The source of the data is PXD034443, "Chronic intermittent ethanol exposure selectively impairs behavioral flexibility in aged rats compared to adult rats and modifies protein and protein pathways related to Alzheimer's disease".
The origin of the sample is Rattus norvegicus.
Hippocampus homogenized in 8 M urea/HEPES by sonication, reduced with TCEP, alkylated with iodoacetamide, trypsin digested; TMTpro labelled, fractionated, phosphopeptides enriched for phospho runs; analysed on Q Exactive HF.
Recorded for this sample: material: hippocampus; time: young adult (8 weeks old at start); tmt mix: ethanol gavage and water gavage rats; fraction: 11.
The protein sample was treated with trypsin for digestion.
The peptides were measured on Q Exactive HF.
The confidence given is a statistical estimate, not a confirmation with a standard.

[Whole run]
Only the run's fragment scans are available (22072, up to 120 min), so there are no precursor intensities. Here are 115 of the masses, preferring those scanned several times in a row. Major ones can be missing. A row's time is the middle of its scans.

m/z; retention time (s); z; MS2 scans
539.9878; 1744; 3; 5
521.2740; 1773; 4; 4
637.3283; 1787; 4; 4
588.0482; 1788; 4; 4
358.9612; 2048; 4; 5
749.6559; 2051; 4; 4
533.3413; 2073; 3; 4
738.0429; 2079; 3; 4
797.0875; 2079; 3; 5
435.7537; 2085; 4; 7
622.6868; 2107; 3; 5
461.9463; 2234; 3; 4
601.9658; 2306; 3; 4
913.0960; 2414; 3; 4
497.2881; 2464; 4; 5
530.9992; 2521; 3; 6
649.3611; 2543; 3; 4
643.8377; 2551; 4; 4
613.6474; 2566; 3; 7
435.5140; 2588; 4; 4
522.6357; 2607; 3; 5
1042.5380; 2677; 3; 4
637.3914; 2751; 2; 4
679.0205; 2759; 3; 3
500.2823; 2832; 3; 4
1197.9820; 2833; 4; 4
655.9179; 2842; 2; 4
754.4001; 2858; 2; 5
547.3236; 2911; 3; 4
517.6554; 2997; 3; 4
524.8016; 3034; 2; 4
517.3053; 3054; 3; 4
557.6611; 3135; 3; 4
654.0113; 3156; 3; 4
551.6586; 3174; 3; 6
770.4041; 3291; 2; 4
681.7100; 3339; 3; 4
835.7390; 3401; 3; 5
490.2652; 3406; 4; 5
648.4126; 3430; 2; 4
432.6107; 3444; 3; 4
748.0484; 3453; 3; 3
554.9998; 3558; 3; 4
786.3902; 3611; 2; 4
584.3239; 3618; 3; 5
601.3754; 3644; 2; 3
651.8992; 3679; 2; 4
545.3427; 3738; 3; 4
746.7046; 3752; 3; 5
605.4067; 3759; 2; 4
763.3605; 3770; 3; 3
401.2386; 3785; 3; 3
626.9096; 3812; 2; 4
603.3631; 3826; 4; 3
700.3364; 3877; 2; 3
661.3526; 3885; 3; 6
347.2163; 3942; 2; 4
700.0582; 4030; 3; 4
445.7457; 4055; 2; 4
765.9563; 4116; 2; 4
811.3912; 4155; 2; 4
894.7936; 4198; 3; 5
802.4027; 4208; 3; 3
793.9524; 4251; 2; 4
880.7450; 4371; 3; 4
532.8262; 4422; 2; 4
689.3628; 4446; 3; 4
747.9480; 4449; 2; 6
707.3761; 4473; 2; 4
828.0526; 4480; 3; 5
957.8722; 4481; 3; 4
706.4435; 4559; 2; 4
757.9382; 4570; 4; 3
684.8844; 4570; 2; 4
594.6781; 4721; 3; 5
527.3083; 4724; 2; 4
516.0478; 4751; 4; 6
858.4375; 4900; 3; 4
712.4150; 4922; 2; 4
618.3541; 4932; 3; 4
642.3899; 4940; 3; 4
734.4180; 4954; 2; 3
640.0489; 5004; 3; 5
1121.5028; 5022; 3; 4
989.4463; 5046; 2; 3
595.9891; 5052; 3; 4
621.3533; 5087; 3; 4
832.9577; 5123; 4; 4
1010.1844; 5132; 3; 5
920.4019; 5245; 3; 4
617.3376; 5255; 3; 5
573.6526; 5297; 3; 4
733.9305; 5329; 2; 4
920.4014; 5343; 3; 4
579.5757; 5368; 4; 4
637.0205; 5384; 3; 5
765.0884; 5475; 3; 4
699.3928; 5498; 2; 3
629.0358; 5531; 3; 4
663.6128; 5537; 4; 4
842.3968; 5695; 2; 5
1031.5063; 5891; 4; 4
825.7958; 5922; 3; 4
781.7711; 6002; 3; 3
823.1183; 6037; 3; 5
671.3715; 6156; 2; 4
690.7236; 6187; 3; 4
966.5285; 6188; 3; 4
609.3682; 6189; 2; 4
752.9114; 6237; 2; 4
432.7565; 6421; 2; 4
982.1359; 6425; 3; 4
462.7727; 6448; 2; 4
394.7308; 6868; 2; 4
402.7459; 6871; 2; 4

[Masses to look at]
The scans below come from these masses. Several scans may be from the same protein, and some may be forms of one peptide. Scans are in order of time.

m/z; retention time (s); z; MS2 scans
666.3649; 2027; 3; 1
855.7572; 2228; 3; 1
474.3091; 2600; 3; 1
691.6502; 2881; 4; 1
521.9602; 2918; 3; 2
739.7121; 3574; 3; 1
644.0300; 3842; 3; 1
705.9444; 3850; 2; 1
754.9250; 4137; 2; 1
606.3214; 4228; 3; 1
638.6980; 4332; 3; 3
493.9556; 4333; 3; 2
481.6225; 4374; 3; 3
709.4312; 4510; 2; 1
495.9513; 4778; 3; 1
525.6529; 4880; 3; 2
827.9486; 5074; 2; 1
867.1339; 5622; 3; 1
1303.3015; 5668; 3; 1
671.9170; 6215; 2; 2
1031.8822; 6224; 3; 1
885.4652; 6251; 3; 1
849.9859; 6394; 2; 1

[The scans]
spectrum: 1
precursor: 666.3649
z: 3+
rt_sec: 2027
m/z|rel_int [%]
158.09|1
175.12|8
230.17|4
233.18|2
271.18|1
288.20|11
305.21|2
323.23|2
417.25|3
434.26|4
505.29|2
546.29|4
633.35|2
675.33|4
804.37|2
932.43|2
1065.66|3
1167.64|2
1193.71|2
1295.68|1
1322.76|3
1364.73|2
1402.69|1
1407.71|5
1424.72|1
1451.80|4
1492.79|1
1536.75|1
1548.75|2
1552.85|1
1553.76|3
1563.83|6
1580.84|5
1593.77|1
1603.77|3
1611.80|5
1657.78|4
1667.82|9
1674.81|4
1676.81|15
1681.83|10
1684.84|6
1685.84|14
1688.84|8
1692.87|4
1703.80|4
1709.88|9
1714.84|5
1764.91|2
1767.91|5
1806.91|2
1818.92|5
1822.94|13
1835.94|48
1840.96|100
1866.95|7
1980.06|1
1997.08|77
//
Peak assignments:
- 175.12: y1
- 288.20: y2
- 417.25: y3
- 546.29: y4
- 675.33: y5
- 804.37: y6
- 932.43: y7
- 1364.73: y8
- 1492.79: y9
- 1563.83: y10
- 434.26: b1
- 505.29: b2
- 633.35: b3
- 1065.66: b4
- 1193.71: b5
- 1322.76: b6
- 1451.80: b7
- 1580.84: b8
- 1709.88: b9
- 158.09: y1-NH3
- 271.18: y2-NH3
- 1692.87: b9-NH3
- 1552.85: a8
- 1997.08: precursor
- 305.21: whole tag
Potential peptides:
1) (tmtpro)-EAQK(tmtpro)QEEEELR (almost certain, 99%)
Source protein: Capping protein inhibiting regulator of actin dynamics (Cracd, A0ABK0LCY4)

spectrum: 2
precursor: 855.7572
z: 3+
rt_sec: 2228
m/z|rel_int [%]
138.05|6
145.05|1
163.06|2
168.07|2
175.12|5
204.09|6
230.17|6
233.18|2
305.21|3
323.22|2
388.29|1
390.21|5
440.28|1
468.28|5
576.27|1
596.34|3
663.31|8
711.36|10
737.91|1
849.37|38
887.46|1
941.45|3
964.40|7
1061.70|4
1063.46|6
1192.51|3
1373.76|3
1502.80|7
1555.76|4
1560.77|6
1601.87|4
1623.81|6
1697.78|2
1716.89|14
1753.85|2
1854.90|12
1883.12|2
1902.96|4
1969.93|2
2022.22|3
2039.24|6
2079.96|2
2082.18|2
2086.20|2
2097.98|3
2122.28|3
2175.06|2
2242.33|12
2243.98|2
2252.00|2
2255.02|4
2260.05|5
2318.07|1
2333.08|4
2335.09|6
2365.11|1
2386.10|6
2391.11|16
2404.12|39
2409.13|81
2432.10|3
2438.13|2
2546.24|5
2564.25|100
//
Peak assignments:
- 175.12: y1
- 390.21: y3
- 576.27: y5
- 663.31: y6
- 849.37: y8
- 964.40: y9
- 1063.46: y10
- 1192.51: y11
- 1753.85: y13
- 1854.90: y14
- 1969.93: y15
- 2097.98: y16
- 468.28: b1
- 596.34: b2
- 711.36: b3
- 941.45: b5
- 1373.76: b6
- 1502.80: b7
- 1601.87: b8
- 1716.89: b9
- 887.46: b10 2+
- 1902.96: b11
- 2079.96: y16-H2O
- 440.28: a1
- 305.21: whole tag
Potential peptides:
1) (tmtpro)-YQDTEK(tmtpro)EVN(deam)GESGESQR (almost certain, 99%)
Source protein: Apoptosis, caspase activation inhibitor (Predicted), isoform CRA_a (Aven, A6HP55)

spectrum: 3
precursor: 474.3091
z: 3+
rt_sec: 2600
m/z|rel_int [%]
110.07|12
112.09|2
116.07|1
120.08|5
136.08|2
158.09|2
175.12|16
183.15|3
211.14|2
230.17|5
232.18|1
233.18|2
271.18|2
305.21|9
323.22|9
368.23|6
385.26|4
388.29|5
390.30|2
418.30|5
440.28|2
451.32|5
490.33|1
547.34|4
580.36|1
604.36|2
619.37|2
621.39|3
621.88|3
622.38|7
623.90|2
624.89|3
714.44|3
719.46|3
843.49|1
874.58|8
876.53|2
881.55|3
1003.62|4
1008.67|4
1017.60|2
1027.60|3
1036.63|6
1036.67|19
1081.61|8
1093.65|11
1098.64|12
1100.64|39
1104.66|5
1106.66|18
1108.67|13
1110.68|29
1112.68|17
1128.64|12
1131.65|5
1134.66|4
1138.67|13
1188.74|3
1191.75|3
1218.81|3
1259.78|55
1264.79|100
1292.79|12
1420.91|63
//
Peak assignments:
- 175.12: y1
- 385.26: y3
- 874.58: y5
- 1003.62: y6
- 418.30: b1
- 547.34: b2
- 604.36: b3
- 1036.67: b4
- 623.90: b6 2+
- 158.09: y1-NH3
- 271.18: y2-NH3
- 368.23: y3-NH3
- 390.30: a1
- 1008.67: a4
- 1420.91: precursor
- 112.09: immonium R-NH3
- 305.21: whole tag
Potential peptides:
1) (tmtpro)-LEGK(tmtpro)PLR (highly likely, 90%)
Source protein: Mitochondrial uncoupling protein 4 (Slc25a27, Q9EPH5)

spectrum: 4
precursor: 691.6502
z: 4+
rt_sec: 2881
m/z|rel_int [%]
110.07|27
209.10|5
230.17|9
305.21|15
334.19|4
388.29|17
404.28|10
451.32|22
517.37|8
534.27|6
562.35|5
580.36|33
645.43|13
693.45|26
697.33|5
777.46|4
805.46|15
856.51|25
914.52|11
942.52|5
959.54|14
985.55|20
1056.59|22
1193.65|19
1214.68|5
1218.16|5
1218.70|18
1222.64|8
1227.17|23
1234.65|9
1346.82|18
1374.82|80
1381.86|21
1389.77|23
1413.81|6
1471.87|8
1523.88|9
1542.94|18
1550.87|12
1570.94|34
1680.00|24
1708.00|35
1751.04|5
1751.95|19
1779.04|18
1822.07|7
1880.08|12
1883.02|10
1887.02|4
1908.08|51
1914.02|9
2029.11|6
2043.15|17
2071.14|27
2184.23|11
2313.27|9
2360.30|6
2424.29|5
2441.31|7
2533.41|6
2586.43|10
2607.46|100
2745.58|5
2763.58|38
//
Peak assignments:
- 451.32: y1
- 580.36: y2
- 693.45: y3
- 856.51: y4
- 985.55: y5
- 1056.59: y6
- 1193.65: y7
- 1389.77: y9
- 1822.07: y10
- 2360.30: y14
- 404.28: b1
- 517.37: b2
- 645.43: b3
- 805.46: b4
- 942.52: b5
- 1374.82: b6
- 1471.87: b7
- 1570.94: b8
- 1708.00: b9
- 1779.04: b10
- 1908.08: b11
- 2071.14: b12
- 2184.23: b13
- 2313.27: b14
- 562.35: y2-H2O
- 777.46: b8-NH3 2+
- 914.52: a5
- 1346.82: a6
- 1542.94: a8
- 1680.00: a9
- 1751.04: a10
- 1880.08: a11
- 2043.15: a12
- 2763.58: precursor
- 209.10: int HA
- 334.19: int PVH
- 534.27: int PVHAE
- 697.33: int PVHAEY
- 110.07: immonium H
- 305.21: whole tag
Potential peptides:
1) (tmtpro)-VLQC(cam)HK(tmtpro)PVHAEYLEK(tmtpro) (almost certain, 99%)
Source protein: Diphosphoinositol polyphosphate phosphohydrolase 3-alpha (Nudt11, D3ZYH3)

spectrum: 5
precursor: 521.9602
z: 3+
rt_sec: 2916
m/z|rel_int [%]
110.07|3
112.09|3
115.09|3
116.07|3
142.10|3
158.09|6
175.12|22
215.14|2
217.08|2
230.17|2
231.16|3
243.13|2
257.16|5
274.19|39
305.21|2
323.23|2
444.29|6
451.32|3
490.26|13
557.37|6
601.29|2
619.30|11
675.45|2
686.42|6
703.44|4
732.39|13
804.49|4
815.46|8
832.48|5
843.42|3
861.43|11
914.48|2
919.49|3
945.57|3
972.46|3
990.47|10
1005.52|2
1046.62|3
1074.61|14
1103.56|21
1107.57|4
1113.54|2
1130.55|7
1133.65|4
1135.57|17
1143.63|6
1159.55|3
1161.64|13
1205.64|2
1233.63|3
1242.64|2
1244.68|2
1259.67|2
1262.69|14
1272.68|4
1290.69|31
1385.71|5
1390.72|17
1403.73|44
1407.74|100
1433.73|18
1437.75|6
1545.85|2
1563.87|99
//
Peak assignments:
- 175.12: y1
- 274.19: y2
- 490.26: y4
- 619.30: y5
- 732.39: y6
- 861.43: y7
- 990.47: y8
- 1103.56: y9
- 231.16: b1 2+
- 703.44: b3
- 832.48: b4
- 945.57: b5
- 1074.61: b6
- 1161.64: b7
- 1290.69: b8
- 158.09: y1-NH3
- 257.16: y2-NH3
- 601.29: y5-H2O
- 843.42: y7-H2O
- 972.46: y8-H2O
- 557.37: b2-NH3
- 686.42: b3-NH3
- 815.46: b4-NH3
- 1143.63: b7-H2O
- 1272.68: b8-H2O
- 675.45: a3
- 804.49: a4
- 1046.62: a6
- 1133.65: a7
- 1262.69: a8
- 1563.87: precursor
- 112.09: immonium R-NH3
- 305.21: whole tag
Potential peptides:
1) (tmtpro)-RIEELESEVR (almost certain, 99%)
Source protein: Homer protein homolog 2 (Homer2, O88801)

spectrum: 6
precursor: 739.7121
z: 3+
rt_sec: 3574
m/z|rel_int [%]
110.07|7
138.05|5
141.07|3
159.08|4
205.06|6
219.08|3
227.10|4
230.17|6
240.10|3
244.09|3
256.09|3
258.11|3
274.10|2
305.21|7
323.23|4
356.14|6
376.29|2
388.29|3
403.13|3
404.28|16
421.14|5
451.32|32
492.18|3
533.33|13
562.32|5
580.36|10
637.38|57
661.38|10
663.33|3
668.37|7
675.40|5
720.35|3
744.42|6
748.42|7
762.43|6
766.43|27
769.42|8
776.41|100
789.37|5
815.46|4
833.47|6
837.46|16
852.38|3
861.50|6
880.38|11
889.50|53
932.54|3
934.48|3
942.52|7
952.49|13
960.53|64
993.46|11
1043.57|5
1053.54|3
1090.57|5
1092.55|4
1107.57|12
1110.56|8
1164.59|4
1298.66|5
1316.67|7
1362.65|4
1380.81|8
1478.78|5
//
Peak assignments:
- 451.32: y1
- 580.36: y2
- 637.38: y3
- 766.43: y4
- 837.46: y5
- 952.49: y6
- 1053.54: y7
- 1110.56: y8
- 404.28: b1
- 533.33: b2
- 661.38: b3
- 776.41: b4
- 889.50: b5
- 960.53: b6
- 1107.57: b7
- 1164.59: b8
- 748.42: y4-H2O
- 934.48: y6-H2O
- 1092.55: y8-H2O
- 942.52: b6-H2O
- 1043.57: b7-CH4SO
- 1316.67: b10-CH4SO
- 1362.65: b10-H2O
- 376.29: a1
- 861.50: a5
- 932.54: a6
- 141.07: int GT-H2O
- 159.08: int GT
- 205.06: int M(ox)G
- 219.08: int AM(ox)
- 240.10: int EQ-H2O
- 244.09: int QD
- 256.09: int GTD-H2O
- 258.11: int EQ
- 274.10: int GTD
- 421.14: int M(ox)GTD
- 305.21: whole tag
Potential peptides:
1) (tmtpro)-VEQDLAM(ox)GTDAEGEK(tmtpro) (almost certain, 99%)
Source protein: Syntaxin-binding protein 1 (Stxbp1, P61765)
Likely also present: (tmtpro)-DQDGC(cam)LPEEVTGC(cam)K(tmtpro) (3+), giving b3 663.33, y3 668.37, b4 720.35, y4 769.42, b5 880.38, b6 993.46

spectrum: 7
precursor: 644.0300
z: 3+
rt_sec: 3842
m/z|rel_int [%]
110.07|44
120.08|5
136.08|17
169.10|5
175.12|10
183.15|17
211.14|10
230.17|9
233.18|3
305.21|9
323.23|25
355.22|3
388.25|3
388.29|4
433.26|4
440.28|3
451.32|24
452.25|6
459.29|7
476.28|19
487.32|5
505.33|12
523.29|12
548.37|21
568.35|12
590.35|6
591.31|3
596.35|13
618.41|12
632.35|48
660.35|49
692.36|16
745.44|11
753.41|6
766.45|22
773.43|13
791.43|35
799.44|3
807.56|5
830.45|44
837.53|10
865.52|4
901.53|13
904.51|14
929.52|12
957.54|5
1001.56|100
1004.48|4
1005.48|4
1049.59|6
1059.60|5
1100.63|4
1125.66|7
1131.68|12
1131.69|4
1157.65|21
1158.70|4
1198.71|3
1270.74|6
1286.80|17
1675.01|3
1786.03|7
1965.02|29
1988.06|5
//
Peak assignments:
- 175.12: y1
- 476.28: y4
- 591.31: y5
- 692.36: y6
- 791.43: y7
- 904.51: y8
- 1001.56: y9
- 1100.63: y10
- 1157.65: y11
- 1270.74: y12
- 452.25: b1
- 523.29: b2
- 660.35: b3
- 773.43: b4
- 830.45: b5
- 929.52: b6
- 459.29: b2-CH4SO
- 596.35: b3-CH4SO
- 766.45: b5-CH4SO
- 865.52: b6-CH4SO
- 632.35: a3
- 745.44: a4
- 901.53: a6
- 183.15: int PI-CO
- 211.14: int PI
- 110.07: immonium H
- 305.21: whole tag
Potential peptides:
1) (tmtpro)-M(ox)AHLGVPIVTDSTLR (almost certain, 99%)
Source protein: Syntaxin-binding protein 1 (Stxbp1, P61765)

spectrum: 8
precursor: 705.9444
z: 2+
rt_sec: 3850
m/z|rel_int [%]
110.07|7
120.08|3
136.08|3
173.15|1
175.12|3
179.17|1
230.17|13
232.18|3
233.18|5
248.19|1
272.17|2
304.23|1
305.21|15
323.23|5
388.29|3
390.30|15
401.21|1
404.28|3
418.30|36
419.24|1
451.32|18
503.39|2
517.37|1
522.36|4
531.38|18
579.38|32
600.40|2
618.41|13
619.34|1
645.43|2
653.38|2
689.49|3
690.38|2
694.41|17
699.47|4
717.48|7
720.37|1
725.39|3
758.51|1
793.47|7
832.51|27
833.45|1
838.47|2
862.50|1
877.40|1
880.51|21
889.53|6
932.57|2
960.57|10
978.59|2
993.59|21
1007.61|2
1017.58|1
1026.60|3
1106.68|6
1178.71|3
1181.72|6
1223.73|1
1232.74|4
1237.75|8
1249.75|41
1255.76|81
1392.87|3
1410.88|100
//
Peak assignments:
- 451.32: y1
- 522.36: y2
- 579.38: y3
- 694.41: y4
- 793.47: y5
- 880.51: y6
- 993.59: y7
- 418.30: b1
- 531.38: b2
- 618.41: b3
- 717.48: b4
- 832.51: b5
- 889.53: b6
- 960.57: b7
- 862.50: y6-H2O
- 600.40: b3-H2O
- 699.47: b4-H2O
- 390.30: a1
- 503.39: a2
- 689.49: a4
- 932.57: a7
- 1410.88: precursor
- 305.21: whole tag
Potential peptides:
1) (tmtpro)-IISVDGAK(tmtpro) (almost certain, 99%)
Source protein: Homer protein homolog 2 (Homer2, O88801)

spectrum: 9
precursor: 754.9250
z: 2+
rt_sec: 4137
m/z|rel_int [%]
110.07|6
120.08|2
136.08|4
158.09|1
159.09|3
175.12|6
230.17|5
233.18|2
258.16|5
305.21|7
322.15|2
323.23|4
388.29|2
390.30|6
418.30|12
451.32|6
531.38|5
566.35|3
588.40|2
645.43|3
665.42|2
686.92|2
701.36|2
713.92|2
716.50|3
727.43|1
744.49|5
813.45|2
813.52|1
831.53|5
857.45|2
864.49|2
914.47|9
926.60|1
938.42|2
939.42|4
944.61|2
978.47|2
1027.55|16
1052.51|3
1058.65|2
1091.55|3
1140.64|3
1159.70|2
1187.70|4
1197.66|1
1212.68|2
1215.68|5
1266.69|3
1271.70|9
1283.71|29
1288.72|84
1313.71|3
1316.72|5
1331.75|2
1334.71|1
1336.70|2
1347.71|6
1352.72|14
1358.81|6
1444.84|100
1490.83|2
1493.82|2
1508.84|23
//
Peak assignments:
- 175.12: y1
- 322.15: y2
- 978.47: y9
- 1091.55: y10
- 418.30: b1
- 531.38: b2
- 588.40: b3
- 645.43: b4
- 744.49: b5
- 831.53: b6
- 944.61: b7
- 1058.65: b8
- 1187.70: b9
- 158.09: y1-NH3
- 258.16: y2-CH4SO
- 701.36: y6-CH4SO
- 857.45: y8-CH4SO
- 914.47: y9-CH4SO
- 1027.55: y10-CH4SO
- 813.52: b6-H2O
- 926.60: b7-H2O
- 1316.72: b10-H2O
- 390.30: a1
- 716.50: a5
- 1159.70: a9
- 1508.84: precursor
- 305.21: whole tag
Potential peptides:
1) (tmtpro)-ILGGVSLNEM(ox)R (highly likely, 90%)
Source protein: Syntaxin-binding protein 1 (Stxbp1, P61765)

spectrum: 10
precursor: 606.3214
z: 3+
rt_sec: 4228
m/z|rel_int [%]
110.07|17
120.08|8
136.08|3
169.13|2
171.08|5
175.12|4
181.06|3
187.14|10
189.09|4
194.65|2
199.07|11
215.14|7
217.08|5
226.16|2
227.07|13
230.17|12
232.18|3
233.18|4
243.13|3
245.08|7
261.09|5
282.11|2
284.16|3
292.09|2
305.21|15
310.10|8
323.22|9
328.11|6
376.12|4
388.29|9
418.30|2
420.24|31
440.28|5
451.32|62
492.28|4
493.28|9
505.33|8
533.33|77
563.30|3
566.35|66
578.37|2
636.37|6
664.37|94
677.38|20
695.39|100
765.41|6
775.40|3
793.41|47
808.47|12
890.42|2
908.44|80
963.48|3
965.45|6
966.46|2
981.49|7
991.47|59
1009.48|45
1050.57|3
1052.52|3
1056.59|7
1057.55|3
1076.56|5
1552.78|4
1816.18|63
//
Peak assignments:
- 451.32: y1
- 226.16: y1 2+
- 566.35: y2
- 695.39: y3
- 808.47: y4
- 420.24: b1
- 533.33: b2
- 664.37: b3
- 793.41: b4
- 908.44: b5
- 1009.48: b6
- 677.38: y3-H2O
- 775.40: b4-H2O
- 890.42: b5-H2O
- 991.47: b6-H2O
- 505.33: a2
- 636.37: a3
- 765.41: a4
- 981.49: a6
- 187.14: int TI-CO
- 189.09: int DT-CO
- 199.07: int DT-H2O
- 215.14: int TI
- 217.08: int DT
- 227.07: int ED-H2O
- 243.13: int IE
- 245.08: int ED
- 261.09: int ME
- 376.12: int MED
- 305.21: whole tag
Potential peptides:
1) (tmtpro)-DIMEDTIEDK(tmtpro) (almost certain, 99%)
Source protein: Syntaxin-binding protein 1 (Stxbp1, P61765)

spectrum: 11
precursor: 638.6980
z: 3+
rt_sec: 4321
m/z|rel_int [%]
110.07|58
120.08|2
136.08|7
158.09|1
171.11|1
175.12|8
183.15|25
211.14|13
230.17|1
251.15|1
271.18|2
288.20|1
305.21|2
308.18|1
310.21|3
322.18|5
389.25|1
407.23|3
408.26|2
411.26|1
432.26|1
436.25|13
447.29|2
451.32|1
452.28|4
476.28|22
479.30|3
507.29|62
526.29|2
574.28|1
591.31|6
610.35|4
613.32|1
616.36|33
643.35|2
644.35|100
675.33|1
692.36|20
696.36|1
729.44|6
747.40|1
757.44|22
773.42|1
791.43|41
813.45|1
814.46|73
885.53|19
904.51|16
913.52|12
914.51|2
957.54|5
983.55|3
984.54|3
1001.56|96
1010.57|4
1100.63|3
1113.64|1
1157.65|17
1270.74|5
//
Relative to scan 7, the neutral mass is about 16.00 Da lighter. Recurring here: scan 7's y5, y6, y7, y8, y9, y10, y11 and y12. Shifted by that mass: that scan's b1 to 436.25, b2 to 507.29, b3 to 644.35, b4 to 757.44, b5 to 814.46.
Peak assignments:
- 175.12: y1
- 288.20: y2
- 389.25: y3
- 476.28: y4
- 591.31: y5
- 692.36: y6
- 791.43: y7
- 904.51: y8
- 1001.56: y9
- 1100.63: y10
- 1157.65: y11
- 1270.74: y12
- 436.25: b1
- 507.29: b2
- 644.35: b3
- 757.44: b4
- 814.46: b5
- 913.52: b6
- 1010.57: b7
- 158.09: y1-NH3
- 271.18: y2-NH3
- 574.28: y5-NH3
- 675.33: y6-NH3
- 773.42: y7-H2O
- 983.55: y9-H2O
- 984.54: y9-NH3
- 408.26: a1
- 479.30: a2
- 616.36: a3
- 729.44: a4
- 885.53: a6
- 171.11: int LG
- 183.15: int PI-CO
- 211.14: int PI
- 251.15: int HL
- 310.21: int VPI
- 411.26: int PIVT
- 526.29: int PIVTD
- 613.32: int PIVTDS
- 110.07: immonium H
- 305.21: whole tag
Potential peptides:
1) (tmtpro)-MAHLGVPIVTDSTLR (almost certain, 99%)
Source protein: Syntaxin-binding protein 1 (Stxbp1, P61765)

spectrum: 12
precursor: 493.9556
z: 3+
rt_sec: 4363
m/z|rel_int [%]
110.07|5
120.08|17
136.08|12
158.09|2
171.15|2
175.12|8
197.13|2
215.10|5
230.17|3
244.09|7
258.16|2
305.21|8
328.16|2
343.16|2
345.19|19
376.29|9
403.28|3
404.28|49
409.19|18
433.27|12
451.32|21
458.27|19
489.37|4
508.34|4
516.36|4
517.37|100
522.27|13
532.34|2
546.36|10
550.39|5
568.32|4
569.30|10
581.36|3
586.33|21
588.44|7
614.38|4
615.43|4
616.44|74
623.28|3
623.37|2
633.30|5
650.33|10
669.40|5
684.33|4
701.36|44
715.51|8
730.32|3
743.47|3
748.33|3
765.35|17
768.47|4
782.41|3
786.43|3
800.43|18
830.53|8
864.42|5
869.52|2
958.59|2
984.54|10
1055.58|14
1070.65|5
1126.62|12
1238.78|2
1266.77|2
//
Peak assignments:
- 175.12: y1
- 409.19: y3
- 522.27: y4
- 650.33: y5
- 765.35: y6
- 864.42: y7
- 404.28: b1
- 517.37: b2
- 616.44: b3
- 715.51: b4
- 830.53: b5
- 958.59: b6
- 158.09: y1-NH3
- 258.16: y2-CH4SO
- 345.19: y3-CH4SO
- 458.27: y4-CH4SO
- 586.33: y5-CH4SO
- 633.30: y5-NH3
- 701.36: y6-CH4SO
- 748.33: y6-NH3
- 800.43: y7-CH4SO
- 376.29: a1
- 489.37: a2
- 588.44: a3
- 215.10: int VD
- 244.09: int DQ
- 343.16: int VDQ
- 305.21: whole tag
Potential peptides:
1) (tmtpro)-VLVVDQLSM(ox)R (almost certain, 99%)
Source protein: Syntaxin-binding protein 1 (Stxbp1, P61765)

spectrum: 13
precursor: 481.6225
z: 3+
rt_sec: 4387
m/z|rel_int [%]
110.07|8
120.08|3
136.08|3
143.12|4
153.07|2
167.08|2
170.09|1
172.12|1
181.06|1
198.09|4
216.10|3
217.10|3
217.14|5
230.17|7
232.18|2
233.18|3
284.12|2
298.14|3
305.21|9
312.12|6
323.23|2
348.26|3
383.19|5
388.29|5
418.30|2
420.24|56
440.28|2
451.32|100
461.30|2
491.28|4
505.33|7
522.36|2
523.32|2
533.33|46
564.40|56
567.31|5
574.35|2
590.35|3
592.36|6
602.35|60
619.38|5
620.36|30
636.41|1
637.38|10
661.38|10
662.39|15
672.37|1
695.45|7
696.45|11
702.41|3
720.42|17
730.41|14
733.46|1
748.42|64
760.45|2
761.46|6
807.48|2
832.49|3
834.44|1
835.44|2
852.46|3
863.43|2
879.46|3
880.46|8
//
Peak assignments:
- 451.32: y1
- 564.40: y2
- 695.45: y3
- 420.24: b1
- 533.33: b2
- 620.36: b3
- 748.42: b4
- 879.46: b5
- 602.35: b3-H2O
- 730.41: b4-H2O
- 505.33: a2
- 592.36: a3
- 720.42: a4
- 198.09: int SQ-H2O
- 216.10: int SQ
- 305.21: whole tag
Potential peptides:
1) (tmtpro)-DLSQMLK(tmtpro) (more likely than not, 75%)
2) (tmtpro)-DLSQMIK(tmtpro) (less likely, 25%)
Source protein: Syntaxin-binding protein 1 (Stxbp1, P61765) (or a close relative)

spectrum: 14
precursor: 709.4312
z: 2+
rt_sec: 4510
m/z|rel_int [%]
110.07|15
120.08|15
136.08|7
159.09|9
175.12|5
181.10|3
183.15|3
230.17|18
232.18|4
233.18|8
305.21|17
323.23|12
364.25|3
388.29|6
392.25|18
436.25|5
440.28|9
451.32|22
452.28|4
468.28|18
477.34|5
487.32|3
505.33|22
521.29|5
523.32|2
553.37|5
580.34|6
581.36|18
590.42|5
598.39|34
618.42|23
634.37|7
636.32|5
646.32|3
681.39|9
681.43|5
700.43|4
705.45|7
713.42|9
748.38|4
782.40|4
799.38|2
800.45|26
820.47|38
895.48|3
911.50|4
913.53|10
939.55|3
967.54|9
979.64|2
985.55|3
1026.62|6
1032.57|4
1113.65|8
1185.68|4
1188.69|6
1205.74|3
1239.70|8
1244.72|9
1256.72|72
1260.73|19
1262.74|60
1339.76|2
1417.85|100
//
Peak assignments:
- 451.32: y1
- 598.39: y2
- 713.42: y3
- 800.45: y4
- 913.53: y5
- 1026.62: y6
- 392.25: b1
- 505.33: b2
- 618.42: b3
- 705.45: b4
- 820.47: b5
- 967.54: b6
- 581.36: y2-NH3
- 487.32: b2-H2O
- 364.25: a1
- 477.34: a2
- 590.42: a3
- 939.55: a6
- 700.43: precursor-H2O 2+
- 1417.85: precursor
- 120.08: immonium F
- 305.21: whole tag
Potential peptides:
1) (tmtpro)-SLISDFK(tmtpro) (almost certain, 98%)
Source protein: Syntaxin-binding protein 1 (Stxbp1, P61765) (or a close relative)

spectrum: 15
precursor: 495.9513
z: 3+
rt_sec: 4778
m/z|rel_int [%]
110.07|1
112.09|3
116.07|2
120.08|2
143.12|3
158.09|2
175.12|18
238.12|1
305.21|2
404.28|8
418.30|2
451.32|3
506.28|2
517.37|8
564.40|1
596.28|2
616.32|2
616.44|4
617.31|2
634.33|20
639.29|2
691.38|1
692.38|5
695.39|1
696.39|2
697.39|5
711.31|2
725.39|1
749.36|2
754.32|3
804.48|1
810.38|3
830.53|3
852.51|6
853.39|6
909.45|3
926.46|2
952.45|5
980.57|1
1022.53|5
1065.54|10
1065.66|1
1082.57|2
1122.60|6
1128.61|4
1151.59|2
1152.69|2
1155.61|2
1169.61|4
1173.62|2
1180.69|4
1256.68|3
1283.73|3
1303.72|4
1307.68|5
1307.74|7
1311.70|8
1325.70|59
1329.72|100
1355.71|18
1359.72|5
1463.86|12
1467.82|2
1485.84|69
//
Against scan 12, the neutral mass is about 5.99 Da heavier. The peaks in common include that scan's b1, b2, b3 and y1.
Peak assignments:
- 175.12: y1
- 506.28: y4
- 634.33: y5
- 1082.57: y9
- 404.28: b1
- 517.37: b2
- 616.44: b3
- 852.51: b5
- 980.57: b6
- 1180.69: b8
- 158.09: y1-NH3
- 616.32: y5-H2O
- 617.31: y5-NH3
- 754.32: y6-NH3
- 853.39: y7-NH3
- 952.45: y8-NH3
- 1065.54: y9-NH3
- 1152.69: a8
- 1485.84: precursor
- 112.09: immonium R-NH3
- 305.21: whole tag
Potential peptides:
1) (tmtpro)-VLVVDQLSMR, carrying a sodium ion in place of a proton (+21.982 Da) at an undetermined site (highly likely, 90%)
Source protein: Syntaxin-binding protein 1 (Stxbp1, P61765)

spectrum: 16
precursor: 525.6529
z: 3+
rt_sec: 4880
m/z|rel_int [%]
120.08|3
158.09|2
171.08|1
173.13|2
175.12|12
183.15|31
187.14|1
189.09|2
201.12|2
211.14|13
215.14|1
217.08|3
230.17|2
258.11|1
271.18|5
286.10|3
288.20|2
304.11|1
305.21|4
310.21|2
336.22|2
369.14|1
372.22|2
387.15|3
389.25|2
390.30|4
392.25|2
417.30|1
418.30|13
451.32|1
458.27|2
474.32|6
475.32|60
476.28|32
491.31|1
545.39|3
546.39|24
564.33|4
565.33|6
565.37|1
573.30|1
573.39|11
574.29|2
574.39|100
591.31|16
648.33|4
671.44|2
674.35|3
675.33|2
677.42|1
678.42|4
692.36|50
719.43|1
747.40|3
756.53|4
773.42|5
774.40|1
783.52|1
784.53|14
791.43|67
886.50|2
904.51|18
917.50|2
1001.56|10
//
Compared with scan 11, the neutral mass is about 339.14 Da lighter. The peaks in common include scan 11's y2, y3, y4, y5, y6, y7, y8 and y9. Shifted by that mass: that scan's b4 to 418.30 (b1 here), b5 to 475.32 (b2 here), b6 to 574.39 (b3 here), b7 to 671.44 (b4 here).
Peak assignments:
- 175.12: y1
- 288.20: y2
- 389.25: y3
- 476.28: y4
- 591.31: y5
- 692.36: y6
- 791.43: y7
- 904.51: y8
- 1001.56: y9
- 418.30: b1
- 475.32: b2
- 574.39: b3
- 671.44: b4
- 784.53: b5
- 158.09: y1-NH3
- 271.18: y2-NH3
- 372.22: y3-NH3
- 458.27: y4-H2O
- 573.30: y5-H2O
- 574.29: y5-NH3
- 674.35: y6-H2O
- 675.33: y6-NH3
- 773.42: y7-H2O
- 774.40: y7-NH3
- 886.50: y8-H2O
- 390.30: a1
- 546.39: a3
- 756.53: a5
- 171.08: int ST-H2O
- 173.13: int VT-CO
- 183.15: int PI-CO
- 187.14: int TL-CO
- 189.09: int ST
- 201.12: int VT
- 211.14: int PI
- 215.14: int TL
- 217.08: int TD
- 286.10: int TDS-H2O
- 304.11: int TDS
- 310.21: int VPI
- 305.21: whole tag
Potential peptides:
1) (tmtpro)-LGVPIVTDSTLR (almost certain, 99%)
Source protein: Syntaxin-binding protein 1 (Stxbp1, P61765)

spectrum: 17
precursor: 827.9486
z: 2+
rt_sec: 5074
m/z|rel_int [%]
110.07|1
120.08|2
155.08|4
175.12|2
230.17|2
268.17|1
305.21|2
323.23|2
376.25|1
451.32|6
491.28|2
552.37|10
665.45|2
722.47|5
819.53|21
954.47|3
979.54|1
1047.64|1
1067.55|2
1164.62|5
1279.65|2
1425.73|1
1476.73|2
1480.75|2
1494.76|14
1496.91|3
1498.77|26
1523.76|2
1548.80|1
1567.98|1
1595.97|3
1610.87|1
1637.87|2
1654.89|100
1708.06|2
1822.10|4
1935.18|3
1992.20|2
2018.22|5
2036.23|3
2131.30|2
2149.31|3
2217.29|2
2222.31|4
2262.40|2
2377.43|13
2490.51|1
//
Peak assignments:
- 175.12: y1
- 979.54: y8
- 1164.62: y10
- 1279.65: y11
- 376.25: b1
- 491.28: b2
- 954.47: b6
- 1067.55: b7
- 1654.89: precursor
- 120.08: immonium F
- 305.21: whole tag
Potential peptides:
1) (tmtpro)-ADNAFMLLTQAR (highly likely, 90%)
Source protein: BTB domain containing 2 (Btbd2, F1M311)

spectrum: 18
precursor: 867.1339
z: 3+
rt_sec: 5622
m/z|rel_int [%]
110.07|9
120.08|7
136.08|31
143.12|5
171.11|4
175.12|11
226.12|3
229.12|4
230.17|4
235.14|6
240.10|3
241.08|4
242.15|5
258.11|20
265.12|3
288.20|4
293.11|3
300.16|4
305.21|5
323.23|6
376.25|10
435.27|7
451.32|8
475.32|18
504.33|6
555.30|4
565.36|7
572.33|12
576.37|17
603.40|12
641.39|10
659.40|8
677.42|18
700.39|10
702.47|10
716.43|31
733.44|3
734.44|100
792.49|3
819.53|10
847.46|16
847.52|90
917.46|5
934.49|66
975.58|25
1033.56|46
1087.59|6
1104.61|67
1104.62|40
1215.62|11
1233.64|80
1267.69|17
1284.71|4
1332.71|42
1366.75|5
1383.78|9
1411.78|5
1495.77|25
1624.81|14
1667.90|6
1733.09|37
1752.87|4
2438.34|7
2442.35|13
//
Peak assignments:
- 175.12: y1
- 288.20: y2
- 435.27: y3
- 572.33: y4
- 700.39: y5
- 847.46: y6
- 934.49: y7
- 1033.56: y8
- 1104.61: y9
- 1233.64: y10
- 1332.71: y11
- 1624.81: y13
- 1752.87: y14
- 376.25: b1
- 475.32: b2
- 576.37: b3
- 677.42: b4
- 734.44: b5
- 847.52: b6
- 975.58: b7
- 1104.62: b8
- 1267.69: b9
- 1366.75: b10
- 555.30: y4-NH3
- 917.46: y7-NH3
- 1215.62: y10-H2O
- 659.40: b4-H2O
- 716.43: b5-H2O
- 1087.59: b8-NH3
- 819.53: a6
- 143.12: int GL-CO
- 171.11: int GL
- 229.12: int VE
- 240.10: int QE-H2O
- 242.15: int LQ
- 258.11: int QE
- 265.12: int EY-CO
- 293.11: int EY
- 300.16: int VEA
- 110.07: immonium H
- 120.08: immonium F
- 136.08: immonium Y
- 305.21: whole tag
Potential peptides:
1) (tmtpro)-AVTTGLQEYVEAVSFQHFIR (almost certain, 99%)
Source protein: Translin-associated protein X (Tsnax, Q9JHB5)

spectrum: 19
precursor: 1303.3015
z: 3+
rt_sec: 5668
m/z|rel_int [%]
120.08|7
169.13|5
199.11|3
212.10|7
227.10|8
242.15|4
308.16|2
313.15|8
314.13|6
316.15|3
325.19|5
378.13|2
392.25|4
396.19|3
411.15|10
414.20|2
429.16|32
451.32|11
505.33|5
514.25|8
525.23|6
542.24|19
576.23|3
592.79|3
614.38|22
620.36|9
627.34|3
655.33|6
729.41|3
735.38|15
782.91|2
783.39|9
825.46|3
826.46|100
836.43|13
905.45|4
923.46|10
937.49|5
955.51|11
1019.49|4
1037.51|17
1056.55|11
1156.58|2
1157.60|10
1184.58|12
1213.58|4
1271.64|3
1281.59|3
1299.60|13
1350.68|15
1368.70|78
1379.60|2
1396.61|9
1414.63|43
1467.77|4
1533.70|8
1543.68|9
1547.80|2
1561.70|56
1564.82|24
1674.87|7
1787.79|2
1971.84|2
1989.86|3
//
Peak assignments:
- 451.32: y1
- 614.38: y2
- 729.41: y3
- 826.46: y4
- 955.51: y5
- 1056.55: y6
- 1157.60: y7
- 1271.64: y8
- 1368.70: y9
- 1467.77: y10
- 1564.82: y11
- 782.91: y11 2+
- 392.25: b1
- 505.33: b2
- 620.36: b3
- 735.38: b4
- 836.43: b5
- 923.46: b6
- 1037.51: b7
- 1184.58: b8
- 1299.60: b9
- 1414.63: b10
- 1561.70: b11
- 1787.79: b13
- 1989.86: b15
- 937.49: y5-H2O
- 1350.68: y9-H2O
- 1547.80: y11-NH3
- 1674.87: y12-H2O
- 905.45: b6-H2O
- 1019.49: b7-H2O
- 1281.59: b9-H2O
- 1396.61: b10-H2O
- 1543.68: b11-H2O
- 1971.84: b15-H2O
- 1156.58: a8
- 1533.70: a11
- 199.11: int PE-CO
- 212.10: int PN
- 227.10: int PE
- 242.15: int LQ
- 313.15: int PNT
- 314.13: int PES
- 316.15: int SDI
- 325.19: int QPV
- 378.13: int FDD
- 414.20: int PNTT
- 429.16: int PESD
- 542.24: int PESDI
- 655.33: int PESDIL
- 120.08: immonium F
Potential peptides:
1) (tmtpro)-SIDDTSNFDDFPESDILQPVPNTTEPDYK(tmtpro) (almost certain, 99%)
Source protein: non-specific serine/threonine protein kinase (Stk38l, A0ABK0LVI7)

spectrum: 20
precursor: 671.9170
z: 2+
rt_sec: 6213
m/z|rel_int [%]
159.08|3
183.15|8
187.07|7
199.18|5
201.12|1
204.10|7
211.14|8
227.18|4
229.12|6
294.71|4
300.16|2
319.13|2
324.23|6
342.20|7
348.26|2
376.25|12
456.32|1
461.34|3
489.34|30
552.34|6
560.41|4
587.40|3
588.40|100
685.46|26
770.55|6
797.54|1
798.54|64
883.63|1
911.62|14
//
Peak assignments:
- 204.10: y2
- 319.13: y3
- 376.25: b1
- 489.34: b2
- 588.40: b3
- 685.46: b4
- 798.54: b5
- 911.62: b6
- 187.07: y2-NH3
- 348.26: a1
- 461.34: a2
- 560.41: a3
- 770.55: a5
- 883.63: a6
- 183.15: int PI-CO
- 199.18: int IL-CO
- 201.12: int LD-CO
- 211.14: int PI
- 227.18: int IL
- 229.12: int LD
- 300.16: int LDA
- 324.23: int PIL
- 342.20: int LLD
- 552.34: int PILLD
Potential peptides:
1) (tmtpro)-AIVPILLDAN (almost certain, 99%)
Source protein: Syntaxin-binding protein 1 (Stxbp1, P61765)

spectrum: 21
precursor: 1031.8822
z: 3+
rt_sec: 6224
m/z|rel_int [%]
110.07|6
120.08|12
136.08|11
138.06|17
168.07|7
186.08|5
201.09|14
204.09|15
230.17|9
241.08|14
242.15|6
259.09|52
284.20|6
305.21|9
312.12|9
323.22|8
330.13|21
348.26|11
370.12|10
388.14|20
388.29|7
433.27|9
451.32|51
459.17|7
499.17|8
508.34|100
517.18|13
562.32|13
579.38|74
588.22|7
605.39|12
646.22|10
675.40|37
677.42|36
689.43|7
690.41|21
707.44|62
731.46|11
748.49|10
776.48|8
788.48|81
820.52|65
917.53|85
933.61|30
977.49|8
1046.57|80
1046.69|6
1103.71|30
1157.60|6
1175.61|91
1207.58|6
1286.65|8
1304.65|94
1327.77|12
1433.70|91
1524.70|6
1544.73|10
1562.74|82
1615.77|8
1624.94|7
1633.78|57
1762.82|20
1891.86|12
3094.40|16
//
Peak assignments:
- 451.32: y1
- 508.34: y2
- 579.38: y3
- 707.44: y4
- 820.52: y5
- 933.61: y6
- 1046.69: y7
- 1103.71: y8
- 433.27: b1
- 562.32: b2
- 675.40: b3
- 788.48: b4
- 917.53: b5
- 1046.57: b6
- 1175.61: b7
- 1304.65: b8
- 1433.70: b9
- 1562.74: b10
- 1633.78: b11
- 1762.82: b12
- 1891.86: b13
- 689.43: y4-H2O
- 690.41: y4-NH3
- 1157.60: b7-H2O
- 1286.65: b8-H2O
- 1544.73: b10-H2O
- 1615.77: b11-H2O
- 201.09: int EA
- 241.08: int EE-H2O
- 242.15: int LQ
- 259.09: int EE
- 284.20: int GLL
- 312.12: int EEA-H2O
- 330.13: int EEA
- 370.12: int EEE-H2O
- 388.14: int EEE
- 459.17: int EEEA
- 517.18: int EEEE
- 305.21: whole tag
Potential peptides:
1) (tmtpro)-QELLEEEEEEAEEVGLLLQAGK(tmtpro) (almost certain, 99%)
Source protein: Capping protein inhibiting regulator of actin dynamics (Cracd, A0ABK0LCY4)

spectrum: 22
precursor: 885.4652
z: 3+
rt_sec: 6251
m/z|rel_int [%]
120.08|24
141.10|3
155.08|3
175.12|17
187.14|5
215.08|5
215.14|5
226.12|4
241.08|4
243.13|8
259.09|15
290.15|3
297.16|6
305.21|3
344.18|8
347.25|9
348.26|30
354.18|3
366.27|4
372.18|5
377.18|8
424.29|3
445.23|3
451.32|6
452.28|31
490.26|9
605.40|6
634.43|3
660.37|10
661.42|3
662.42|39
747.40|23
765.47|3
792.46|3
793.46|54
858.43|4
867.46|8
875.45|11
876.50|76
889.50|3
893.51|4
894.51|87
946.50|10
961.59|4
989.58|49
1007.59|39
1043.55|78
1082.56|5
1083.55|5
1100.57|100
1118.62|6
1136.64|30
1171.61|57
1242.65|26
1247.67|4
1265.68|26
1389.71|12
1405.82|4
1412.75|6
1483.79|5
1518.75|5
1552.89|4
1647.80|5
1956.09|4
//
Peak assignments:
- 175.12: y1
- 290.15: y2
- 377.18: y3
- 490.26: y4
- 660.37: y6
- 747.40: y7
- 875.45: y8
- 946.50: y9
- 1043.55: y10
- 1100.57: y11
- 1171.61: y12
- 1242.65: y13
- 1389.71: y14
- 1518.75: y15
- 1647.80: y16
- 452.28: b1
- 662.42: b3
- 793.46: b4
- 894.51: b5
- 1007.59: b6
- 1136.64: b7
- 1265.68: b8
- 1412.75: b9
- 1483.79: b10
- 858.43: y8-NH3
- 1082.56: y11-H2O
- 1083.55: y11-NH3
- 876.50: b5-H2O
- 989.58: b6-H2O
- 1118.62: b7-H2O
- 1247.67: b8-H2O
- 424.29: a1
- 634.43: a3
- 765.47: a4
- 155.08: int GP
- 187.14: int TI-CO
- 215.14: int TI
- 226.12: int AGP
- 241.08: int EE-H2O
- 243.13: int IE
- 259.09: int EE
- 297.16: int PAQ
- 344.18: int TIE
- 354.18: int GPAQ
- 372.18: int IEE
- 120.08: immonium F
- 305.21: whole tag
Potential peptides:
1) (tmtpro)-FPLMTIEEFAAGPAQSGILSDR (almost certain, 99%)
Source protein: a variant or close relative of BTB domain containing 2 (Btbd2, F1M311)

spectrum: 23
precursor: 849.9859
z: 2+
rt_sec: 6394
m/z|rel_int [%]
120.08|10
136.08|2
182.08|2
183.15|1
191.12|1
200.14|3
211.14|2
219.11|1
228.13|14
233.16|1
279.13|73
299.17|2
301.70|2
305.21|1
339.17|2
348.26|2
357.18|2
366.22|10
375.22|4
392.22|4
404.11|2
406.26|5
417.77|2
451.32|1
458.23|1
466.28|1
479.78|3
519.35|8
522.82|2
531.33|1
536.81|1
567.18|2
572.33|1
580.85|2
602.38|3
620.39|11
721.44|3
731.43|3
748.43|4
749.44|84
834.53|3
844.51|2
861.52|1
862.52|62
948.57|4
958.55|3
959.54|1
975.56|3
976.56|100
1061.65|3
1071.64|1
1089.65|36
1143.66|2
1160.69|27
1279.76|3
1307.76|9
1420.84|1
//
Peak assignments:
- 182.08: y1
- 279.13: y2
- 392.22: y3
- 406.26: b1
- 519.35: b2
- 620.39: b3
- 749.44: b4
- 862.52: b5
- 976.56: b6
- 1089.65: b7
- 1160.69: b8
- 1307.76: b9
- 1420.84: b10
- 602.38: b3-H2O
- 731.43: b4-H2O
- 844.51: b5-H2O
- 958.55: b6-H2O
- 959.54: b6-NH3
- 1071.64: b7-H2O
- 1143.66: b8-NH3
- 721.44: a4
- 834.53: a5
- 948.57: a6
- 1061.65: a7
- 1279.76: a9
- 183.15: int LP-CO
- 191.12: int AF-CO
- 200.14: int IN-CO
- 211.14: int LP
- 219.11: int AF
- 228.13: int IN
- 299.17: int NIA
- 339.17: int EIN-H2O
- 357.18: int EIN
- 458.23: int TEIN
- 120.08: immonium F
- 136.08: immonium Y
- 305.21: whole tag
Potential peptides:
1) (tmtpro)-TLTEINIAFLPY (almost certain, 99%)
Source protein: Syntaxin-binding protein 1 (Stxbp1, P61765)

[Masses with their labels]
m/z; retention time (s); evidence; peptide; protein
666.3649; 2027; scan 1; (tmtpro)-EAQK(tmtpro)QEEEELR; Cracd
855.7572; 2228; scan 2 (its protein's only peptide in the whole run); (tmtpro)-YQDTEK(tmtpro)EVN(deam)GESGESQR; Aven (rests on one peptide)
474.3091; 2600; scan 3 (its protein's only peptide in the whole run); (tmtpro)-LEGK(tmtpro)PLR; Slc25a27 (rests on one peptide)
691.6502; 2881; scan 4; (tmtpro)-VLQC(cam)HK(tmtpro)PVHAEYLEK(tmtpro); Nudt11
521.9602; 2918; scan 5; (tmtpro)-RIEELESEVR; Homer2
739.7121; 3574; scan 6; (tmtpro)-VEQDLAM(ox)GTDAEGEK(tmtpro); Stxbp1
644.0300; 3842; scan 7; (tmtpro)-M(ox)AHLGVPIVTDSTLR; Stxbp1
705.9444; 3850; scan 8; (tmtpro)-IISVDGAK(tmtpro); Homer2
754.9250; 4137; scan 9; (tmtpro)-ILGGVSLNEM(ox)R; Stxbp1
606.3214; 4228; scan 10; (tmtpro)-DIMEDTIEDK(tmtpro); Stxbp1
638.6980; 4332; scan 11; (tmtpro)-MAHLGVPIVTDSTLR; Stxbp1
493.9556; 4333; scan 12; (tmtpro)-VLVVDQLSM(ox)R; Stxbp1
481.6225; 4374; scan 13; (tmtpro)-DLSQMLK(tmtpro) (I or L uncertain); Stxbp1 (or a close relative)
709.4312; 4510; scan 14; (tmtpro)-SLISDFK(tmtpro); Stxbp1 (or a close relative)
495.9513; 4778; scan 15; (tmtpro)-VLVVDQLSMR with a sodium ion in place of a proton (+21.982 Da); the site is not settled; Stxbp1
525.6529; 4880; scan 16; (tmtpro)-LGVPIVTDSTLR; Stxbp1
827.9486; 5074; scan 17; (tmtpro)-ADNAFMLLTQAR; Btbd2
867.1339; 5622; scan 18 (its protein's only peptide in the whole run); (tmtpro)-AVTTGLQEYVEAVSFQHFIR; Tsnax (rests on one peptide)
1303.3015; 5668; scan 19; (tmtpro)-SIDDTSNFDDFPESDILQPVPNTTEPDYK(tmtpro); Stk38l
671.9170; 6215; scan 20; (tmtpro)-AIVPILLDAN; Stxbp1
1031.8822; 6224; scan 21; (tmtpro)-QELLEEEEEEAEEVGLLLQAGK(tmtpro); Cracd
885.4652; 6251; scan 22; (tmtpro)-FPLMTIEEFAAGPAQSGILSDR; a variant or close relative of Btbd2
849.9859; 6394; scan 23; (tmtpro)-TLTEINIAFLPY; Stxbp1

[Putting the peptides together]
- Scans 1 and 21: 2 peptides of Capping protein inhibiting regulator of actin dynamics (Cracd, A0ABK0LCY4). These scans cover residues 273-294 and 446-456 of its 1336 residues.
- Scans 5 and 8: 2 peptides of Homer protein homolog 2 (Homer2, O88801). These scans cover residues 47-54 and 252-261 of its 354 residues.
- Scans 6, 7, 9, 10, 11, 12, 13, 14, 15, 16, 20 and 23: 10 peptides of Syntaxin-binding protein 1 (Stxbp1, P61765). These scans cover residues 30-39, 86-92, 129-140, 326-332, 368-382, 389-398, 443-457, 484-493 and 541-551 of its 594 residues. 2 of the peptides could also come from a close relative.
- Scans 17 and 22: 2 peptides of BTB domain containing 2 (Btbd2, F1M311) or of its close relatives.